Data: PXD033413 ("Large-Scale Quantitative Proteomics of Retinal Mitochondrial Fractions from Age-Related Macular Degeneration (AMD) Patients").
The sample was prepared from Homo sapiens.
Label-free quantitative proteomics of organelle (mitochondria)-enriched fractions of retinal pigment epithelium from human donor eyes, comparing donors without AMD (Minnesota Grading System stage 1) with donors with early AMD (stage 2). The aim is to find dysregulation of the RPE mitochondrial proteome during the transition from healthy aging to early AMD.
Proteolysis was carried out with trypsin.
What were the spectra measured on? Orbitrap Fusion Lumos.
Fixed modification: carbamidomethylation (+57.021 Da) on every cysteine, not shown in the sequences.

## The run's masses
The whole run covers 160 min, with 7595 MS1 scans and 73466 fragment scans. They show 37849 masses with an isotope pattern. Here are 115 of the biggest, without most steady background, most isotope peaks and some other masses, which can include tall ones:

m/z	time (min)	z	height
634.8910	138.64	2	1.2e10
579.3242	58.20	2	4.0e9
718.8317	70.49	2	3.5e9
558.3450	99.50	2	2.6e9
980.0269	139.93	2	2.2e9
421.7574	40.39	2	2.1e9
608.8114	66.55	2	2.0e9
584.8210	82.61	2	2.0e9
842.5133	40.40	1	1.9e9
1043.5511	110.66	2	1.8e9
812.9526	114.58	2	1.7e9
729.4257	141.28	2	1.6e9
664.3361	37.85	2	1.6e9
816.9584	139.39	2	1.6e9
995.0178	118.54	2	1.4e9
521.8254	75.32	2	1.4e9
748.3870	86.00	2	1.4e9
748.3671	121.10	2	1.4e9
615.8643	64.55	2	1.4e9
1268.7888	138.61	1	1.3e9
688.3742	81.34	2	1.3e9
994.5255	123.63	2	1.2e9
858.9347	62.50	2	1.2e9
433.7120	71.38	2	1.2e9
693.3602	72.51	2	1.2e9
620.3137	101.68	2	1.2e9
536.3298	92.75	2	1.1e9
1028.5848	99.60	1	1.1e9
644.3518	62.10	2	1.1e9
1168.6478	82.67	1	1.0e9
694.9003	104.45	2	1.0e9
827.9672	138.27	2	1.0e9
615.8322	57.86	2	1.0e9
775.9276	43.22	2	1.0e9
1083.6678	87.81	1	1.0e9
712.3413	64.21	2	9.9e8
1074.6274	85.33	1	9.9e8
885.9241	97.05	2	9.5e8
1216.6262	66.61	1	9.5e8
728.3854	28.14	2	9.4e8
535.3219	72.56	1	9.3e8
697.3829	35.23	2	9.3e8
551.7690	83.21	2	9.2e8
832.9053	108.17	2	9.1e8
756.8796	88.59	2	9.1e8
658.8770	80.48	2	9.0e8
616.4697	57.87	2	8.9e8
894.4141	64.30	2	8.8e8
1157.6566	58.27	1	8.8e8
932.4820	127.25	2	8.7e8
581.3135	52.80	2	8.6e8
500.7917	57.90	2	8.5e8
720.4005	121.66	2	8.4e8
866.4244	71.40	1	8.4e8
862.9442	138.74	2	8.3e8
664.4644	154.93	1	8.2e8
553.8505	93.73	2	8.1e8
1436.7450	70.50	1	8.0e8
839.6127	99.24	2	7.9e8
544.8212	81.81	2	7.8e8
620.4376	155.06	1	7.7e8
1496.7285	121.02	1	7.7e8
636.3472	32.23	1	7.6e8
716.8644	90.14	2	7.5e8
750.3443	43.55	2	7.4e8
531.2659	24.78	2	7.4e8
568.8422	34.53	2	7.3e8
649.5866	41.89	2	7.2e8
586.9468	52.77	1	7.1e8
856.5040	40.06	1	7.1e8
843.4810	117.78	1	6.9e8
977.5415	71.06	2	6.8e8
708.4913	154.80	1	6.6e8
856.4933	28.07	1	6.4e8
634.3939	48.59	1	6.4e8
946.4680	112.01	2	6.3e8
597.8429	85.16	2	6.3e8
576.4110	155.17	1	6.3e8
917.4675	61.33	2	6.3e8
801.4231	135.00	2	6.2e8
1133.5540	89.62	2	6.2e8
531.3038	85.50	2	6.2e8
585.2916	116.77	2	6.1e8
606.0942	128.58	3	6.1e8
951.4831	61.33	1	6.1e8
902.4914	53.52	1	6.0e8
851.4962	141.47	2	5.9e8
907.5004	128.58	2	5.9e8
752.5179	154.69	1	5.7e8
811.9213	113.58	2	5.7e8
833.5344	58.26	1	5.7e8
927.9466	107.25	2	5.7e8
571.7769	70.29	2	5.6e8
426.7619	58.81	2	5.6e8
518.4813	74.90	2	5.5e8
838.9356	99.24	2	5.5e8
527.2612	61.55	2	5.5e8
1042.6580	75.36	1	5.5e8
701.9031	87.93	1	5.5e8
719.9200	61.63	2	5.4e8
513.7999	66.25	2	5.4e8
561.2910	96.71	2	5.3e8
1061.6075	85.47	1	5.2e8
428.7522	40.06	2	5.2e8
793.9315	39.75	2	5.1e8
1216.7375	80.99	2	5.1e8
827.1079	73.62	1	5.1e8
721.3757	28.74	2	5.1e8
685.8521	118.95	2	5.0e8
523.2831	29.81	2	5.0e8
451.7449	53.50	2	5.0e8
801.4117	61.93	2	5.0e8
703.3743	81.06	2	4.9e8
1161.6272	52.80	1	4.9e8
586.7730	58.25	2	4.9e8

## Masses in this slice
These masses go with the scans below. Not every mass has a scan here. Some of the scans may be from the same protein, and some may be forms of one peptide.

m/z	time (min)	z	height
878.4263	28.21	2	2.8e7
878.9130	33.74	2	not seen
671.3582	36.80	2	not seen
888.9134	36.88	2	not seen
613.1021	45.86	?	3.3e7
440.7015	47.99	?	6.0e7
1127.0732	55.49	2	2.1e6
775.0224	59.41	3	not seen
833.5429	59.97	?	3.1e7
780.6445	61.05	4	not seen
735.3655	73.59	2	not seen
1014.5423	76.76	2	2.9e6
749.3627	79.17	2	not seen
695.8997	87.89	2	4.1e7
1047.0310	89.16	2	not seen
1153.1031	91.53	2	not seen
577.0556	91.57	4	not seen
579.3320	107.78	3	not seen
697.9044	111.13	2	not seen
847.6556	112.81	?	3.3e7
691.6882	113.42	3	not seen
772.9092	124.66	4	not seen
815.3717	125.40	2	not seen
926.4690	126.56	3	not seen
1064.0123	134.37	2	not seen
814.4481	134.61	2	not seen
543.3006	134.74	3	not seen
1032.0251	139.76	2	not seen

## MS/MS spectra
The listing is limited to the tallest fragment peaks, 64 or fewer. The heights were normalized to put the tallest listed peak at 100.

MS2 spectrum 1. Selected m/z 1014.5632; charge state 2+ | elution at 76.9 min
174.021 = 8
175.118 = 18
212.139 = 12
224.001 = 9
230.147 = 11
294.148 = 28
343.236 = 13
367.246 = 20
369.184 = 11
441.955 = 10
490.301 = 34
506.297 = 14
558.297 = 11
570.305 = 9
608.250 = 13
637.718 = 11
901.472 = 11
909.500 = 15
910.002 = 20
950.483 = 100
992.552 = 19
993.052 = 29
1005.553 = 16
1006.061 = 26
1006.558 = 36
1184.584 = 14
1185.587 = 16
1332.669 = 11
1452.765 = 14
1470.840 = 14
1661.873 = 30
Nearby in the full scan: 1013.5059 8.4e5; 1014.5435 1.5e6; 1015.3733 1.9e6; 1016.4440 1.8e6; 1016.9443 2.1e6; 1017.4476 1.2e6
Fragment annotation: [(175.118, "y1+"), (558.297, "y5+"), (901.472, "y8+"), (1184.584, "y11+"), (1661.873, "y16+"), (909.500, "y17++"), (367.246, "b3+"), (1470.840, "b14+"), (369.184, "y3-NH3+"), (1005.553, "precursor-H2O++"), (1006.061, "precursor-NH3++"), (910.002, "y17++ M+1"), (1006.558, "precursor-NH3++ M+1"), (1185.587, "y11+ M+1")]
What it could be: {"LPRPLPAVPGELTEATPNR": "90%"}

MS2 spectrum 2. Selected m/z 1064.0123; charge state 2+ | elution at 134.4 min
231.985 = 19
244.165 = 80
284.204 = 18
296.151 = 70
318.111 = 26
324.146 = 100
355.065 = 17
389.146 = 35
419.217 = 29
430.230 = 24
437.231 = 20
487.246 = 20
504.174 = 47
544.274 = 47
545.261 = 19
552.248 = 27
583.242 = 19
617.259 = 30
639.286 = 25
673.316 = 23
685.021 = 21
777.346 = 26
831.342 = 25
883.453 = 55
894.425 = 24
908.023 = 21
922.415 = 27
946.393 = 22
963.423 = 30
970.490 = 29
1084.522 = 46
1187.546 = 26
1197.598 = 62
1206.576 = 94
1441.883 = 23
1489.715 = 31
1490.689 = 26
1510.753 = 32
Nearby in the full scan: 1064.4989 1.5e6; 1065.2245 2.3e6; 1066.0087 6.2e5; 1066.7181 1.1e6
Fragment annotation: [(487.246, "y4+"), (544.274, "y5+"), (673.316, "y6+"), (883.453, "y8+"), (970.490, "y9+"), (1084.522, "y10+"), (1197.598, "y11+"), (1510.753, "y14+"), (318.111, "b3+"), (389.146, "b4+"), (504.174, "b5+"), (617.259, "b6+"), (831.342, "b8+")]
What it could be: {"D(-18.01)GYADIVDVLNSPLEGPDQK": "85%"}

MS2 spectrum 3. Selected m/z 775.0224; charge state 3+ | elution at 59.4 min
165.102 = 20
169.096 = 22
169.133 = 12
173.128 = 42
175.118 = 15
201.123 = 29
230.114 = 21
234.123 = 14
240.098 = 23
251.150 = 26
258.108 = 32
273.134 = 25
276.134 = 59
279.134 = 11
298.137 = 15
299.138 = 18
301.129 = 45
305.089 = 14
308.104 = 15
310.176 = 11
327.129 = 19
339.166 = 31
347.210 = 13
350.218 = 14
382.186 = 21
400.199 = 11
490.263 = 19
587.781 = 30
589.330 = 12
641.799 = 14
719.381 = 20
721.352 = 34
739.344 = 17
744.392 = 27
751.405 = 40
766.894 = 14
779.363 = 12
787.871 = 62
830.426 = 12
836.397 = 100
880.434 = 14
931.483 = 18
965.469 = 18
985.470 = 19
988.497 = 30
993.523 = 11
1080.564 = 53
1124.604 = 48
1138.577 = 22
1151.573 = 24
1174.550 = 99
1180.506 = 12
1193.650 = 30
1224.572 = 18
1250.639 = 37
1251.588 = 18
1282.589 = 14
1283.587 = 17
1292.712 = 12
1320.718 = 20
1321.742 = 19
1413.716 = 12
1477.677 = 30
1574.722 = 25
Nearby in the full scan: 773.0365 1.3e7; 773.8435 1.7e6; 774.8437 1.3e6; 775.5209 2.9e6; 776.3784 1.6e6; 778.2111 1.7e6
Fragment annotation: [(1251.588, "y11+"), (1477.677, "y13+"), (739.344, "y13++"), (1574.722, "y14+"), (787.871, "y14++"), (201.123, "b2+"), (836.397, "b16++"), (779.363, "y14-NH3++"), (173.128, "a2+"), (230.114, "int(AAS)"), (298.137, "int(PEA)"), (305.089, "int(CGS)"), (339.166, "int(GSPP)")]
What it could be: {"SLFCGSPPPEAASEKLESCEK": "90%"}
Looks chimeric with: HYVYGPLPQSFDK, 2+, precursor 775.88. Ions: b2+ 301.129, b3+ 400.199, y6+ 721.352, y8+ 931.483, y10+ 1151.573, y11+ 1250.639

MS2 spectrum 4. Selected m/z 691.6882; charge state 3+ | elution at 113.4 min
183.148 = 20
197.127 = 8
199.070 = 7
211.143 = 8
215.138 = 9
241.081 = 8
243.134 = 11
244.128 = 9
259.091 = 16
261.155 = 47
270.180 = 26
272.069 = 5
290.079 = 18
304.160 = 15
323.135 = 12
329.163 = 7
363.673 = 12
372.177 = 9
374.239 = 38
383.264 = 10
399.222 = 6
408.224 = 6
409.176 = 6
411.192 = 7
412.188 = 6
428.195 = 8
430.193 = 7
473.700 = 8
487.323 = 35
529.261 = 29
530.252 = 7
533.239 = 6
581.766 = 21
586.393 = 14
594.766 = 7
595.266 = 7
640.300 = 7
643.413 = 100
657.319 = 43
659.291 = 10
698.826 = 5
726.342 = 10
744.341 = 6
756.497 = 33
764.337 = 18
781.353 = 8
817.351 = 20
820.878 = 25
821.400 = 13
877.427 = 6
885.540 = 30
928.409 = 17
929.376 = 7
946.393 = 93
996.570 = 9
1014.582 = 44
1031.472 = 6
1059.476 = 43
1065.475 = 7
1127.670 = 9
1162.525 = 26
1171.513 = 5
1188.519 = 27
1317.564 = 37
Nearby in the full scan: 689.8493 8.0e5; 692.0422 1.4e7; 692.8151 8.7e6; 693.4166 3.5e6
Fragment annotation: [(261.155, "y2+"), (374.239, "y3+"), (487.323, "y4+"), (586.393, "y5+"), (643.413, "y6+"), (756.497, "y7+"), (885.540, "y8+"), (1014.582, "y9+"), (1127.670, "y10+"), (430.193, "b4+"), (529.261, "b5+"), (657.319, "b6+"), (329.163, "b6++"), (817.351, "b7+"), (409.176, "b7++"), (946.393, "b8+"), (473.700, "b8++"), (1059.476, "b9+"), (1188.519, "b10+"), (594.766, "b10++"), (1317.564, "b11+"), (659.291, "b11++"), (744.341, "b13++"), (244.128, "y2-NH3+"), (996.570, "y9-H2O+"), (215.138, "int(EI-CO)"), (241.081, "int(EE-H2O)"), (243.134, "int(EI)"), (259.091, "int(EE)"), (270.180, "int(LGV)"), (272.069, "int(CE-H2O)"), (290.079, "int(CE)"), (372.177, "int(EIE)"), (383.264, "int(LGVI)"), (399.222, "int(ELGV)"), (595.266, "b10++ M+1")]
What it could be: {"KGDEVQCEIEELGVIINK": "99%"}

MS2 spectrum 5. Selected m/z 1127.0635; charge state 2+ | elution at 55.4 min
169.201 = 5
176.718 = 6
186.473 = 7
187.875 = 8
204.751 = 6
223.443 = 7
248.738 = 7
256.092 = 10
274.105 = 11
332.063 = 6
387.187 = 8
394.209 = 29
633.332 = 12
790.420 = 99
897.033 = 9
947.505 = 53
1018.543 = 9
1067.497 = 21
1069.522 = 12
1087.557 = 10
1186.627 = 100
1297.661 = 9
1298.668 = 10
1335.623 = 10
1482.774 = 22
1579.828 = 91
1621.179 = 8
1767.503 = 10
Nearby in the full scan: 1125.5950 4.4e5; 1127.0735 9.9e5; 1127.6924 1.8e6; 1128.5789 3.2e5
Fragment annotation: [(947.505, "y9+"), (1018.543, "y10+"), (1186.627, "y12+"), (1482.774, "y15+"), (1579.828, "y16+"), (790.420, "y16++"), (274.105, "b3+"), (387.187, "b4+"), (1067.497, "b11+"), (1297.661, "y13-NH3+"), (256.092, "b3-H2O+"), (394.209, "int(PPAQ)"), (1298.668, "y13-NH3+ M+1")]
What it could be: {"GSELATDPPAQPAAPSTTSEVVK": "90%"}

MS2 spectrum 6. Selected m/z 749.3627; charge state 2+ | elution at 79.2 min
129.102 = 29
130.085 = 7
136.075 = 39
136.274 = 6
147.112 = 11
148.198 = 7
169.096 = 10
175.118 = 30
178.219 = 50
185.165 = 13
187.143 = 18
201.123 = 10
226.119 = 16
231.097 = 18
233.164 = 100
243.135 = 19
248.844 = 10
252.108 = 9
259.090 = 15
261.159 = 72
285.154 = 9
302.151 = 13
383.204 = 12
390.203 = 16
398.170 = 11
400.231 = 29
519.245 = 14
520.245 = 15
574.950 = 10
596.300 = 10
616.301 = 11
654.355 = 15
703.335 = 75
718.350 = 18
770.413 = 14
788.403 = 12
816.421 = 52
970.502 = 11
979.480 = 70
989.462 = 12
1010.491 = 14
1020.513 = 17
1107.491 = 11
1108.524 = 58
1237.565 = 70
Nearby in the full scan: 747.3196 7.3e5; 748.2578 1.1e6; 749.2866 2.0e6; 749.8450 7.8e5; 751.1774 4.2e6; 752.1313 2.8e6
Fragment annotation: [(175.118, "y1+"), (400.231, "y3+"), (616.301, "y5+"), (703.335, "y6+"), (816.421, "y7+"), (979.480, "y8+"), (1108.524, "y9+"), (1237.565, "y10+"), (261.159, "b2+"), (390.203, "b3+"), (519.245, "b4+"), (383.204, "y3-NH3+"), (233.164, "a2+"), (201.123, "int(LS)"), (226.119, "int(PQ)"), (231.097, "int(EE-CO)"), (243.135, "int(LE)"), (259.090, "int(EE)"), (136.075, "Imm-Y")]
What it could be: {"FLEEYLSS(+27.99)TPQR": "60%", "FLEEYLSST(+27.99)PQR": "25%"}
Positional isomers that this scan does not fully resolve.

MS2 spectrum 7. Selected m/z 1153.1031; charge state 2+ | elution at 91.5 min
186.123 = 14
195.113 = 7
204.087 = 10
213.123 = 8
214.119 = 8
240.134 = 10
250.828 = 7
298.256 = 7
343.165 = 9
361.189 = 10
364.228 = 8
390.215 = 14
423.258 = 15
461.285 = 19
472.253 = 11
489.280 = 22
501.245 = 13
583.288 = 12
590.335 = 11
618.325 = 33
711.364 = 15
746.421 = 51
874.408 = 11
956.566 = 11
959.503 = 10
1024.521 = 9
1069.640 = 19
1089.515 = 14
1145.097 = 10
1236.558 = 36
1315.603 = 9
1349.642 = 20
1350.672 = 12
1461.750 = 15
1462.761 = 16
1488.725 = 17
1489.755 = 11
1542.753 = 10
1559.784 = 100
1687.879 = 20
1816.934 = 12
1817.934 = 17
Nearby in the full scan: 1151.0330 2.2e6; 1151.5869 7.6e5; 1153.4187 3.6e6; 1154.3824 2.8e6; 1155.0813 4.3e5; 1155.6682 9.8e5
Fragment annotation: [(423.258, "y3+"), (583.288, "y4+"), (874.408, "y6+"), (1089.515, "y8+"), (1236.558, "y9+"), (1349.642, "y10+"), (1462.761, "y11+"), (1559.784, "y12+"), (1687.879, "y13+"), (1816.934, "y14+"), (390.215, "b3+"), (489.280, "b4+"), (618.325, "b5+"), (746.421, "b6+"), (956.566, "b8+"), (1069.640, "b9+"), (1542.753, "y12-NH3+"), (472.253, "b4-NH3+"), (461.285, "a4+"), (186.123, "int(NV-CO)"), (214.119, "int(NV)"), (361.189, "int(FNV)"), (1817.934, "y14+ M+1")]
What it could be: {"KFNVEKPLIFNTYQCYLK": "99%"}

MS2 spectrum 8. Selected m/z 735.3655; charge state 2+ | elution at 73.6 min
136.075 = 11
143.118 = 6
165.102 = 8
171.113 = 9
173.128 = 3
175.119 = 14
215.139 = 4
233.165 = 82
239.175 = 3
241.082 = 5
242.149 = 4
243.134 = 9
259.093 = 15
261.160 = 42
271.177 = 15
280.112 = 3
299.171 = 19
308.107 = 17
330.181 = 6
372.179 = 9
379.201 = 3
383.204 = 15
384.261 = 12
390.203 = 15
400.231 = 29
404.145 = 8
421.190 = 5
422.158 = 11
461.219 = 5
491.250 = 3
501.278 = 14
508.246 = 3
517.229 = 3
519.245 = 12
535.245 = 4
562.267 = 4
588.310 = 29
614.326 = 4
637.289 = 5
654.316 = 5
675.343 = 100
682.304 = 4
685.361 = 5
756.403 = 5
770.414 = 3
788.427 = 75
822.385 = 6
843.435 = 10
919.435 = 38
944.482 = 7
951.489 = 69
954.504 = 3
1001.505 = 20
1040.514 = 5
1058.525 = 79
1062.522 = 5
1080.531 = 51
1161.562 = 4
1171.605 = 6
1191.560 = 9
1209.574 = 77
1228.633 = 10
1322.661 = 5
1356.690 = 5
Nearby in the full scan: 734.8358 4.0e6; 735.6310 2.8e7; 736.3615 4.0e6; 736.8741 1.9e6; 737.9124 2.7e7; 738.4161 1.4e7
Fragment annotation: [(175.119, "y1+"), (400.231, "y3+"), (501.278, "y4+"), (588.310, "y5+"), (675.343, "y6+"), (788.427, "y7+"), (951.489, "y8+"), (1080.531, "y9+"), (1209.574, "y10+"), (1322.661, "y11+"), (261.160, "b2+"), (390.203, "b3+"), (519.245, "b4+"), (682.304, "b5+"), (383.204, "y3-NH3+"), (770.414, "y7-H2O+"), (1062.522, "y9-H2O+"), (1191.560, "y10-H2O+"), (233.165, "a2+"), (491.250, "a4+"), (654.316, "a5+"), (215.139, "int(LE-CO)"), (241.082, "int(EE-H2O)"), (243.134, "int(LE)"), (259.093, "int(EE)"), (372.179, "int(LEE)"), (404.145, "int(EEY-H2O)"), (422.158, "int(EEY)"), (136.075, "Imm-Y")]
What it could be: {"FLEEYLSSTPQR": "99%"}

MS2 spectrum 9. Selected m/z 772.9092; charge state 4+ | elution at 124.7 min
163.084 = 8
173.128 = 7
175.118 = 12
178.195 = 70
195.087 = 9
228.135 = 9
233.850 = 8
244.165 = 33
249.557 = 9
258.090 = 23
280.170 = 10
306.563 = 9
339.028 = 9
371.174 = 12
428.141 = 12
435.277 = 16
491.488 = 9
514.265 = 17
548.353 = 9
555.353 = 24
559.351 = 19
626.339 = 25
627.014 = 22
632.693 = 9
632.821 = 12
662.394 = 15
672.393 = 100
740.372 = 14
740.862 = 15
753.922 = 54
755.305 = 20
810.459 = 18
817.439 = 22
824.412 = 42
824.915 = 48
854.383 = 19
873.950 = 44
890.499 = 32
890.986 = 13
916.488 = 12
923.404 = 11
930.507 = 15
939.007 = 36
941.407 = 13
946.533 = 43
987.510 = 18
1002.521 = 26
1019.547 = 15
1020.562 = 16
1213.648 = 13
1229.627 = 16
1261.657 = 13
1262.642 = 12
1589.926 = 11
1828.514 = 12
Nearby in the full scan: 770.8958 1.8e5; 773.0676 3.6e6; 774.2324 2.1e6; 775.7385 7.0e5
Fragment annotation: none
What it could be: none found

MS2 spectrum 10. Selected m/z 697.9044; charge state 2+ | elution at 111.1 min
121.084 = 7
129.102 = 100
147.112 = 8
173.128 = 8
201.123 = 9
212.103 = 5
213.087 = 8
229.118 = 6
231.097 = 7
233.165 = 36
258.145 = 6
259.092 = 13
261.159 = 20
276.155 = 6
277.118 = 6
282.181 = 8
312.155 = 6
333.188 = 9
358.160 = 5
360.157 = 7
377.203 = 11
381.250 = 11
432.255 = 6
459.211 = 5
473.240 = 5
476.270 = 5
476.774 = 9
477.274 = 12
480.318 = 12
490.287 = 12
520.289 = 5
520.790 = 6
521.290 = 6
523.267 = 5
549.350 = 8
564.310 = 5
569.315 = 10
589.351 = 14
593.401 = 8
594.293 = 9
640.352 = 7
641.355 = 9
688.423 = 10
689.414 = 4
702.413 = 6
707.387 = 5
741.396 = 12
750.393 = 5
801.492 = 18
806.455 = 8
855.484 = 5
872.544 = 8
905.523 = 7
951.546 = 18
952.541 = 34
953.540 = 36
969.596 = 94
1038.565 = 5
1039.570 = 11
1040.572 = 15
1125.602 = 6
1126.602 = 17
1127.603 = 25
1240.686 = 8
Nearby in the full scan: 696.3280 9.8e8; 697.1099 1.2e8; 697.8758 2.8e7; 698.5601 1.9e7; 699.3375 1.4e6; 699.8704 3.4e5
Fragment annotation: [(147.112, "y1+"), (276.155, "y2+"), (377.203, "y3+"), (490.287, "y4+"), (589.351, "y5+"), (688.423, "y6+"), (872.544, "y8+"), (969.596, "y9+"), (549.350, "y10++"), (523.267, "b4+"), (707.387, "b6+"), (806.455, "b7+"), (905.523, "b8+"), (129.102, "y1-H2O+"), (258.145, "y2-H2O+"), (282.181, "int(PAL)"), (381.250, "int(PALV)"), (480.318, "int(PALVV)"), (593.401, "int(PALVVL)")]
What it could be: {"(-17.03)-QWKPALVVLTEK": "99%"}

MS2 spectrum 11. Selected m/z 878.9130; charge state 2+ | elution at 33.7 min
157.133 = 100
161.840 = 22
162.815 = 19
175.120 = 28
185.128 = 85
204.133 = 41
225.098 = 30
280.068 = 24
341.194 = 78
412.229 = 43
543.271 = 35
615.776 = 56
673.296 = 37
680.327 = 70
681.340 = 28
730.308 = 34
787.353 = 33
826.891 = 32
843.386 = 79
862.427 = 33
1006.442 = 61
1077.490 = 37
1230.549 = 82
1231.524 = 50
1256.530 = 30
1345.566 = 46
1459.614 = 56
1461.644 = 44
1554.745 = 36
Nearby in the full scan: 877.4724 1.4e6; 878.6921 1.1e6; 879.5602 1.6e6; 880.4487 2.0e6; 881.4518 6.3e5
Fragment annotation: [(204.133, "y2+"), (341.194, "y3+"), (412.229, "y4+"), (543.271, "y5+"), (680.327, "y6+"), (843.386, "y7+"), (1006.442, "y8+"), (1230.549, "y10+"), (615.776, "y10++"), (1345.566, "y11+"), (1459.614, "y12+"), (730.308, "y12++"), (185.128, "b2+"), (1077.490, "b9+"), (673.296, "b11++"), (157.133, "a2+"), (225.098, "int(SH)")]
What it could be: {"ALLNN(+0.98)SHYYHMAHGK": "98%"}

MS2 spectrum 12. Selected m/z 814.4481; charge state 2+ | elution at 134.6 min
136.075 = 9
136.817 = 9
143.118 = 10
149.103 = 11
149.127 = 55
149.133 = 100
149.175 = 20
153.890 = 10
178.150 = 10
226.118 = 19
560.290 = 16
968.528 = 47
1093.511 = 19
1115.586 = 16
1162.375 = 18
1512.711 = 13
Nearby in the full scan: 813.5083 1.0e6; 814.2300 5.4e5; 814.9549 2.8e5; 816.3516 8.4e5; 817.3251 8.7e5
Fragment annotation: [(968.528, "y8+"), (1115.586, "y9+"), (143.118, "a2+"), (560.290, "int(PLFMA)"), (136.075, "Imm-Y")]
What it could be: {"GLVDKFPLFMAVYK": "60%"}

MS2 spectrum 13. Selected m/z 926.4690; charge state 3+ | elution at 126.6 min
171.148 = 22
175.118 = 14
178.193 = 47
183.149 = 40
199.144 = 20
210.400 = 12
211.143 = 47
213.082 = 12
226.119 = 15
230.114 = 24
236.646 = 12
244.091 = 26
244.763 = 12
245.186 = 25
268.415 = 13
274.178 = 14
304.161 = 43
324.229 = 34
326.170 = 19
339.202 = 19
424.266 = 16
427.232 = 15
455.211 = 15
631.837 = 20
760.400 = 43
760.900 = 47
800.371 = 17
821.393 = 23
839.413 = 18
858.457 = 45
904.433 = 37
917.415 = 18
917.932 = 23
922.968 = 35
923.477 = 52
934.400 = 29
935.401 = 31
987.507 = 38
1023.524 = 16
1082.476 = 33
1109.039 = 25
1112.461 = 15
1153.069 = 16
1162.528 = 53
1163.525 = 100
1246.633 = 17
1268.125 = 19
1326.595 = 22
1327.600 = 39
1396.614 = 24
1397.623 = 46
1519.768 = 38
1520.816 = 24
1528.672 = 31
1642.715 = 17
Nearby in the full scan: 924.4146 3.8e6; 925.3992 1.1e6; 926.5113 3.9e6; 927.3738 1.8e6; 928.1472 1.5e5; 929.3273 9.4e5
Fragment annotation: [(245.186, "y2+"), (199.144, "b2+"), (800.371, "b7+"), (631.837, "b11++"), (1519.768, "b13+"), (760.400, "b13++"), (858.457, "b15++"), (922.968, "b16++"), (987.507, "b17++"), (1109.039, "b20++"), (1153.069, "y21-NH3++"), (171.148, "a2+"), (244.091, "int(AGD)"), (326.170, "int(PVE)"), (455.211, "int(PVEE)"), (760.900, "b13++ M+1"), (923.477, "b16++ M+1")]
What it could be: {"VVEKDNDVLLHWAPVEEAGDSTQIL": "90%"}

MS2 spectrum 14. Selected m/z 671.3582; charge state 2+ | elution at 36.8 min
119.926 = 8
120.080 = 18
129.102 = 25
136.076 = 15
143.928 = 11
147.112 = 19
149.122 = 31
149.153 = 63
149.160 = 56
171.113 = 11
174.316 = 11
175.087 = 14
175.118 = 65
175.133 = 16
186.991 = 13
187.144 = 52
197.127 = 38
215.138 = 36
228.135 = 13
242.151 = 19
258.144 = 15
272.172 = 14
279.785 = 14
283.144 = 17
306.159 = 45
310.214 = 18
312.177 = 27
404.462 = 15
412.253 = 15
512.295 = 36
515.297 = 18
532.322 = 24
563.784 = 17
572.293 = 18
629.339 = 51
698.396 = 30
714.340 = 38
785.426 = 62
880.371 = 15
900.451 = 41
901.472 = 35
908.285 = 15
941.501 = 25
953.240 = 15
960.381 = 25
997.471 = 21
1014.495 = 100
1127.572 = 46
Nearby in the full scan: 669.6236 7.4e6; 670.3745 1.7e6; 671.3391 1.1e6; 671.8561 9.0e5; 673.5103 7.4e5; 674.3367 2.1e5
Fragment annotation: [(175.118, "y1+"), (312.177, "y2+"), (512.295, "y4+"), (698.396, "y6+"), (785.426, "y7+"), (900.451, "y8+"), (1014.495, "y9+"), (1127.572, "y10+"), (215.138, "b2+"), (997.471, "y9-NH3+"), (197.127, "b2-H2O+"), (310.214, "b3-H2O+"), (187.144, "a2+"), (228.135, "int(LN)")]
What it could be: {"LTLNDSSVTVHR": "99%"}

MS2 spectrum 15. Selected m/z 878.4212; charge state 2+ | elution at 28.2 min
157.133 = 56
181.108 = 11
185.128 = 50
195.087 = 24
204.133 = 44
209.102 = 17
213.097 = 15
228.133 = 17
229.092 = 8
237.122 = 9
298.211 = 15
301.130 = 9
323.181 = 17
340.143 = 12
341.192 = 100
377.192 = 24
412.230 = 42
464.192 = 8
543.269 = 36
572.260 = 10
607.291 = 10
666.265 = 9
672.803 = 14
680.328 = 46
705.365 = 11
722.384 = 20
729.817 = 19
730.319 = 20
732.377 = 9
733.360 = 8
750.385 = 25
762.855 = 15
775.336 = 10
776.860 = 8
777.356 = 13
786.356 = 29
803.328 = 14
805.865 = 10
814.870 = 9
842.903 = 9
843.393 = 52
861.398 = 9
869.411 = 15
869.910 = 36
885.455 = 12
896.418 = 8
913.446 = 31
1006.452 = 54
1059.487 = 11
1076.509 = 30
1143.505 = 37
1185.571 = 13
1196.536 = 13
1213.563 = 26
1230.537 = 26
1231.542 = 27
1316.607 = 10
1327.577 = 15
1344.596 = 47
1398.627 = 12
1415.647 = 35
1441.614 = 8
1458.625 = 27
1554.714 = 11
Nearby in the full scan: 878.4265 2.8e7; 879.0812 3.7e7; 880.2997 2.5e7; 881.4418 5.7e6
Against scan 11, the neutral mass is about 0.98 Da lighter. The peaks in common include scan 11's y2+, y3+, y4+, y5+, y6+, y7+, y8+ and y10+. Moved by the same mass, divided by the ion's charge: scan 11's b9+ to 1076.509, b11++ to 672.803, y12+ to 1458.625, y12++ to 729.817.
Fragment annotation: [(204.133, "y2+"), (341.192, "y3+"), (412.230, "y4+"), (543.269, "y5+"), (680.328, "y6+"), (843.393, "y7+"), (1006.452, "y8+"), (1143.505, "y9+"), (572.260, "y9++"), (1230.537, "y10+"), (1458.625, "y12+"), (729.817, "y12++"), (786.356, "y13++"), (842.903, "y14++"), (185.128, "b2+"), (298.211, "b3+"), (750.385, "b7+"), (913.446, "b8+"), (1076.509, "b9+"), (1213.563, "b10+"), (607.291, "b10++"), (1344.596, "b11+"), (672.803, "b11++"), (1415.647, "b12+"), (776.860, "b13++"), (323.181, "y3-H2O+"), (1441.614, "y12-NH3+"), (777.356, "y13-H2O++"), (732.377, "b7-H2O+"), (733.360, "b7-NH3+"), (896.418, "b8-NH3+"), (1059.487, "b9-NH3+"), (1196.536, "b10-NH3+"), (1327.577, "b11-NH3+"), (1398.627, "b12-NH3+"), (157.133, "a2+"), (885.455, "a8+"), (1185.571, "a10+"), (1316.607, "a11+"), (869.411, "precursor-H2O++"), (869.910, "precursor-NH3++"), (181.108, "int(AH-CO)"), (195.087, "int(HG)"), (209.102, "int(AH)"), (228.133, "int(LN)"), (229.092, "int(NN)"), (301.130, "int(HY)"), (340.143, "int(HMA)"), (464.192, "int(HYY)"), (730.319, "y12++ M+1"), (1231.542, "y10+ M+1")]
What it could be: {"ALLNNSHYYHMAHGK": "99%"}

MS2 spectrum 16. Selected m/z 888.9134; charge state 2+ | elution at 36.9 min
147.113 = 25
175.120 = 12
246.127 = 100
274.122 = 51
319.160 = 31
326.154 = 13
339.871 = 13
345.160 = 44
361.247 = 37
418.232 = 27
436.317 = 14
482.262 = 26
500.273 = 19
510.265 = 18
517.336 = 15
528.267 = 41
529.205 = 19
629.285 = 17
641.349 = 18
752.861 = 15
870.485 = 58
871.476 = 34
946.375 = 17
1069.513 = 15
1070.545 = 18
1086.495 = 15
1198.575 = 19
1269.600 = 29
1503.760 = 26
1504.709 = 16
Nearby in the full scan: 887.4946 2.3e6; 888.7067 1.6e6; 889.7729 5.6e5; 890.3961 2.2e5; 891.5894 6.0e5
Fragment annotation: [(147.113, "y1+"), (319.160, "y3+"), (418.232, "y4+"), (1069.513, "y10+"), (1198.575, "y11+"), (1269.600, "y12+"), (274.122, "b2+"), (345.160, "b3+"), (246.127, "a2+")]
What it could be: {"CIAYAESHDQALVGDK": "99%"}

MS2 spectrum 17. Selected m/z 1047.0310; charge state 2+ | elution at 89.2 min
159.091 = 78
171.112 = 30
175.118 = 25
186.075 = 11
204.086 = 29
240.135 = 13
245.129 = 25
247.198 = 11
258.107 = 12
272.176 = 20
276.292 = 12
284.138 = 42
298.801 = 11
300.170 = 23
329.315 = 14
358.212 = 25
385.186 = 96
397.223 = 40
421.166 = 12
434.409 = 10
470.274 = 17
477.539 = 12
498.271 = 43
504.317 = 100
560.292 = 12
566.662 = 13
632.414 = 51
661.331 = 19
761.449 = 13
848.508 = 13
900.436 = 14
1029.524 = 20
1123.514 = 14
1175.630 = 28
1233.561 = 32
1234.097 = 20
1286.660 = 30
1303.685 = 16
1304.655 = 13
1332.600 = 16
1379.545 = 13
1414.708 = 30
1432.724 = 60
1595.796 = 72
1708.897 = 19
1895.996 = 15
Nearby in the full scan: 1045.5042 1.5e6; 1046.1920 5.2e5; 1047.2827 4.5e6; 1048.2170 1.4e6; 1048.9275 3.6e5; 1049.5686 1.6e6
Fragment annotation: [(504.317, "y4+"), (632.414, "y5+"), (761.449, "y6+"), (1175.630, "y10+"), (1303.685, "y11+"), (1432.724, "y12+"), (1595.796, "y13+"), (1708.897, "y14+"), (385.186, "b3+"), (498.271, "b4+"), (661.331, "b5+"), (1233.561, "b10+"), (1332.600, "b11+"), (1286.660, "y11-NH3+"), (1414.708, "y12-H2O+"), (900.436, "b7-H2O+"), (171.112, "a2+"), (470.274, "a4+"), (245.129, "int(PF)"), (258.107, "int(EQ)"), (272.176, "int(WL-CO)"), (284.138, "int(PW)"), (300.170, "int(WL)"), (358.212, "int(PFI)"), (397.223, "int(PWL)"), (159.091, "Imm-W")]
What it could be: {"TPWLYEQEGEVEKPFIK": "99%"}

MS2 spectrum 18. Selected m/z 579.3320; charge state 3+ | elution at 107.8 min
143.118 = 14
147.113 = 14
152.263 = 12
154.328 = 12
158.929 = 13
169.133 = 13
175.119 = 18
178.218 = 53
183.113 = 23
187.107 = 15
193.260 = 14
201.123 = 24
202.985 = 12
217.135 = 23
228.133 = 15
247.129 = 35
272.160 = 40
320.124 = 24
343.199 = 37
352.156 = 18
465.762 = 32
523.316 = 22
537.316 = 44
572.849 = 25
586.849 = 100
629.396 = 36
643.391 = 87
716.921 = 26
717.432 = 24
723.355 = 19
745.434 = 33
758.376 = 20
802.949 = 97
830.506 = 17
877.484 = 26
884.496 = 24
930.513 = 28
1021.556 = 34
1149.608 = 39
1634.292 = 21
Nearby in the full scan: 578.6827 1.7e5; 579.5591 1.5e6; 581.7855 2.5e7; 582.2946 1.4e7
Fragment annotation: [(247.129, "y2+"), (272.160, "b3+"), (343.199, "b4+"), (537.316, "b10++"), (586.849, "b11++"), (643.391, "b12++"), (716.921, "b13++"), (745.434, "b14++"), (802.949, "b15++"), (320.124, "int(FGD)")]
What it could be: {"SALALQHRPVVLFGDL": "95%"}

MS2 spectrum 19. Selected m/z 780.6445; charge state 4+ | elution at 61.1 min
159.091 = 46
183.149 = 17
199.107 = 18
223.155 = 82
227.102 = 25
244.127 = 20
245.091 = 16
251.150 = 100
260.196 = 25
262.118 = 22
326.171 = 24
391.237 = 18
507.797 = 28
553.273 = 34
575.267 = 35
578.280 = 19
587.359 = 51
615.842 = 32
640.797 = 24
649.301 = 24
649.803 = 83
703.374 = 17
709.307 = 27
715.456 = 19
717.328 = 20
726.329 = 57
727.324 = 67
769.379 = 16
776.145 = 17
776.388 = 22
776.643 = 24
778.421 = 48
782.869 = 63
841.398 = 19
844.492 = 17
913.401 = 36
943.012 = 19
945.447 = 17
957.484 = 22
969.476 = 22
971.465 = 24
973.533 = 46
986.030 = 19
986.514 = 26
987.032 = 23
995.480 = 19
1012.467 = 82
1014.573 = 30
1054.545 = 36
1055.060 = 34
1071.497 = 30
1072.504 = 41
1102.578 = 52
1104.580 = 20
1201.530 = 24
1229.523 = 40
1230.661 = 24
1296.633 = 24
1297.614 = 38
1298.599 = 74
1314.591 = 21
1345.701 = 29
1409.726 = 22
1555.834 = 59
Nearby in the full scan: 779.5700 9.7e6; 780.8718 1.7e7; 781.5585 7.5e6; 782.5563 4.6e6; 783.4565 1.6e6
Fragment annotation: [(260.196, "y2+"), (391.237, "y3+"), (587.359, "y5+"), (715.456, "y6+"), (844.492, "y7+"), (973.533, "y8+"), (1102.578, "y9+"), (1230.661, "y10+"), (615.842, "y10++"), (1345.701, "y11+"), (1555.834, "y13+"), (778.421, "y13++"), (986.030, "y17++"), (1054.545, "y18++"), (703.374, "y18+++"), (251.150, "b2+"), (727.324, "b6+"), (913.401, "b7+"), (1012.467, "b8+"), (575.267, "b9++"), (726.329, "b12++"), (782.869, "b13++"), (945.447, "b16++"), (709.307, "b6-H2O+"), (717.328, "b12-H2O++"), (223.155, "a2+"), (776.145, "precursor-H2O++++"), (776.388, "precursor-NH3++++"), (244.127, "int(DK)"), (326.171, "int(PID)"), (159.091, "Imm-W"), (776.643, "precursor-NH3++++ M+1")]
What it could be: {"HLCTNTWVHSTNIPIDKEEEKPVMLK": "99%"}

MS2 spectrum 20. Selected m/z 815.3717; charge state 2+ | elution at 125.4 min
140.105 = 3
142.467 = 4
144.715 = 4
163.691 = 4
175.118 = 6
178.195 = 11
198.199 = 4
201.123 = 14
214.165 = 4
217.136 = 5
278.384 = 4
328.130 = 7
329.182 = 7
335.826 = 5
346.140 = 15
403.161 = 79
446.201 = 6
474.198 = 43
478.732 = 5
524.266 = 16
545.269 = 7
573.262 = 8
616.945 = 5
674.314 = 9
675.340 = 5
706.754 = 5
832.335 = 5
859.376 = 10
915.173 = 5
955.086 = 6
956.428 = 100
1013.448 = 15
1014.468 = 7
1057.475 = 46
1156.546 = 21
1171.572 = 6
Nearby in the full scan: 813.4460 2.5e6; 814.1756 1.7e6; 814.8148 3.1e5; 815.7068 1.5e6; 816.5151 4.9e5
Fragment annotation: [(175.118, "y1+"), (524.266, "y4+"), (859.376, "y7+"), (956.428, "y8+"), (1057.475, "y9+"), (1156.546, "y10+"), (346.140, "b3+"), (403.161, "b4+"), (474.198, "b5+"), (573.262, "b6+"), (674.314, "b7+"), (328.130, "b3-H2O+"), (446.201, "a5+"), (545.269, "a6+"), (201.123, "int(VT)"), (329.182, "int(GAVT)")]
What it could be: {"(-17.03)-QSFGAVTPGYDFMAR": "99%"}

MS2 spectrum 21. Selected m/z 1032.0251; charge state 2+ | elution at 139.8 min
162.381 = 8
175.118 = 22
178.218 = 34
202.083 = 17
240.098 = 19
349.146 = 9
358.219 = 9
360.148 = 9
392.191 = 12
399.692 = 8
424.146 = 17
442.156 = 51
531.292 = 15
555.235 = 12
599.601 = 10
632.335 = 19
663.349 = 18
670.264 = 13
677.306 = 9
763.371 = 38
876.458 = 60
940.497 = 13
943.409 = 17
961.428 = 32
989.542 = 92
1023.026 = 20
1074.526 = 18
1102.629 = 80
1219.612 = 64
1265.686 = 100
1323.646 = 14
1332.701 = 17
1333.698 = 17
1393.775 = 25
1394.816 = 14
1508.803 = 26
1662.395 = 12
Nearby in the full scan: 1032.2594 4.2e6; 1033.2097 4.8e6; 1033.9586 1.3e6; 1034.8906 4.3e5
Fragment annotation: [(175.118, "y1+"), (531.292, "y4+"), (632.335, "y5+"), (763.371, "y6+"), (876.458, "y7+"), (989.542, "y8+"), (1102.629, "y9+"), (1265.686, "y10+"), (1393.775, "y11+"), (1508.803, "y12+"), (240.098, "b2+"), (442.156, "b4+"), (555.235, "b5+"), (670.264, "b6+"), (961.428, "b8+"), (1074.526, "b9+"), (424.146, "b4-H2O+"), (943.409, "b8-H2O+"), (1023.026, "precursor-H2O++")]
What it could be: {"(-17.03)-QQSDLDKYIILMTLQDR": "99%"}

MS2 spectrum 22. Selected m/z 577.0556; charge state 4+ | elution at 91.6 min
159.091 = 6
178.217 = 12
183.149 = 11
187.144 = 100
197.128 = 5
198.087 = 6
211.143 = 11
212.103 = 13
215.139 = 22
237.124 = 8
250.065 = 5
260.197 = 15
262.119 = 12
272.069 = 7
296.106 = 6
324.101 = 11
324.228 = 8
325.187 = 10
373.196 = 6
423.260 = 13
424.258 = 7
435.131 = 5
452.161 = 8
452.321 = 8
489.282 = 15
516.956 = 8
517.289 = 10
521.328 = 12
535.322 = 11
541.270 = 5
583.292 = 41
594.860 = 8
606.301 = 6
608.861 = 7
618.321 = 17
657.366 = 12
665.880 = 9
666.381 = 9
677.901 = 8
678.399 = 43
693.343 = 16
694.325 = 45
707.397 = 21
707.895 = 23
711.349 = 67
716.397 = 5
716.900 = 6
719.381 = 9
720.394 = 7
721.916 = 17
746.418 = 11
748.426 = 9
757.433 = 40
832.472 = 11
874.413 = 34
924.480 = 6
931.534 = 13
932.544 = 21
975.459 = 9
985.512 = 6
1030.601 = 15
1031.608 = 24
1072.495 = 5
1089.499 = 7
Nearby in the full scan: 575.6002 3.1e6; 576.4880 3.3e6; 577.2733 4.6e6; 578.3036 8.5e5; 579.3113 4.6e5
The same neutral mass as scan 7, at another charge and at about the same time. Shared peaks include that scan's b4+, b5+, b6+, y3+, y4+, y6+ and y8+.
Fragment annotation: [(260.197, "y2+"), (423.260, "y3+"), (583.292, "y4+"), (711.349, "y5+"), (874.413, "y6+"), (975.459, "y7+"), (1089.499, "y8+"), (489.282, "b4+"), (618.321, "b5+"), (746.418, "b6+"), (535.322, "b9++"), (608.861, "b10++"), (665.880, "b11++"), (716.397, "b12++"), (694.325, "y5-NH3+"), (657.366, "b11-NH3++"), (707.397, "b12-H2O++"), (707.895, "b12-NH3++"), (324.228, "int(PLI)"), (452.161, "int(YQC)"), (452.321, "int(KPLI)"), (666.381, "b11++ M+1"), (716.900, "b12++ M+1")]
What it could be: {"KFNVEKPLIFNTYQCYLK": "99%"}
Looks chimeric with: TLASPNIVVILCGNKK, 3+, precursor 576.33. Ions: b2+ 215.139, y5+ 606.301, y6+ 719.381, y7+ 832.472, y8+ 931.534, y9+ 1030.601

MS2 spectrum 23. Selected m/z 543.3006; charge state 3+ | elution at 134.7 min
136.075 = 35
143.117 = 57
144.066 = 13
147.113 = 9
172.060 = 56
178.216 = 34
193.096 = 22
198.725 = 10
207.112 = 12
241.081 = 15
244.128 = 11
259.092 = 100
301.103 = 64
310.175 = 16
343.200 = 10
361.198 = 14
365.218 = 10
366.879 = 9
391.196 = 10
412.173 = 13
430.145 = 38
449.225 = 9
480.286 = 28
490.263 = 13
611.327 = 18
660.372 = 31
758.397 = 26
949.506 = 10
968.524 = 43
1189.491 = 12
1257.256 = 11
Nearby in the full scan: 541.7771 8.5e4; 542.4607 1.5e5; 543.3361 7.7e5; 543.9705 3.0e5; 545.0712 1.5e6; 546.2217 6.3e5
Fragment annotation: [(147.113, "y1+"), (310.175, "y2+"), (480.286, "y4+"), (611.327, "y5+"), (758.397, "y6+"), (968.524, "y8+"), (660.372, "b6+"), (143.117, "a2+"), (343.200, "int(VDK)"), (391.196, "int(DKF)"), (449.225, "int(FMAV)"), (490.263, "int(VDKF)"), (136.075, "Imm-Y")]
What it could be: {"GLVDKFPLFMAVYK": "90%"}

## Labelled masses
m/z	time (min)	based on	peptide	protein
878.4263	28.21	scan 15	ALLNNSHYYHMAHGK	DLD
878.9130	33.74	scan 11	ALLNN(+0.98)SHYYHMAHGK	DLD
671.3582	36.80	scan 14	LTLNDSSVTVHR	GUF1
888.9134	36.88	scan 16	CIAYAESHDQALVGDK	GBE1
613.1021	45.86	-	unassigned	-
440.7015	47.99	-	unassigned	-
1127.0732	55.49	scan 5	GSELATDPPAQPAAPSTTSEVVK	PITPNM1
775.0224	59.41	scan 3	SLFCGSPPPEAASEKLESCEK	CLCN2
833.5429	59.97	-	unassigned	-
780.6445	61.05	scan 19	HLCTNTWVHSTNIPIDKEEEKPVMLK	ITPR1
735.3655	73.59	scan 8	FLEEYLSSTPQR	DAD1
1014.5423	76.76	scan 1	LPRPLPAVPGELTEATPNR	NAGLU
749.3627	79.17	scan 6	FLEEYLSS(+27.99)TPQR (site uncertain)	DAD1
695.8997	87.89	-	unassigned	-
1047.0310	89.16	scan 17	TPWLYEQEGEVEKPFIK	PCM1
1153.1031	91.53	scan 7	KFNVEKPLIFNTYQCYLK	PRODH
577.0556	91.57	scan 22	KFNVEKPLIFNTYQCYLK	PRODH
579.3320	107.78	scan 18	SALALQHRPVVLFGDL	MAN2B2
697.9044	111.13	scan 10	(-17.03)-QWKPALVVLTEK	SNTB1
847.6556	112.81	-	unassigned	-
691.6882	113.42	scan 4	KGDEVQCEIEELGVIINK	FAHD2A (or a close relative)
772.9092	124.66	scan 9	unassigned	-
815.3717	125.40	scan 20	(-17.03)-QSFGAVTPGYDFMAR	PNPLA4
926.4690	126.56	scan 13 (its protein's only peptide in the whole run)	VVEKDNDVLLHWAPVEEAGDSTQIL	TBC1D17 (rests on one peptide)
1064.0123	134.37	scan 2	D(-18.01)GYADIVDVLNSPLEGPDQK	ACOT1 (or a close relative)
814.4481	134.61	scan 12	GLVDKFPLFMAVYK (uncertain)	GPD1, if the peptide is right
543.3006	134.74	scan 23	GLVDKFPLFMAVYK	GPD1
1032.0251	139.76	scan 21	(-17.03)-QQSDLDKYIILMTLQDR	ME3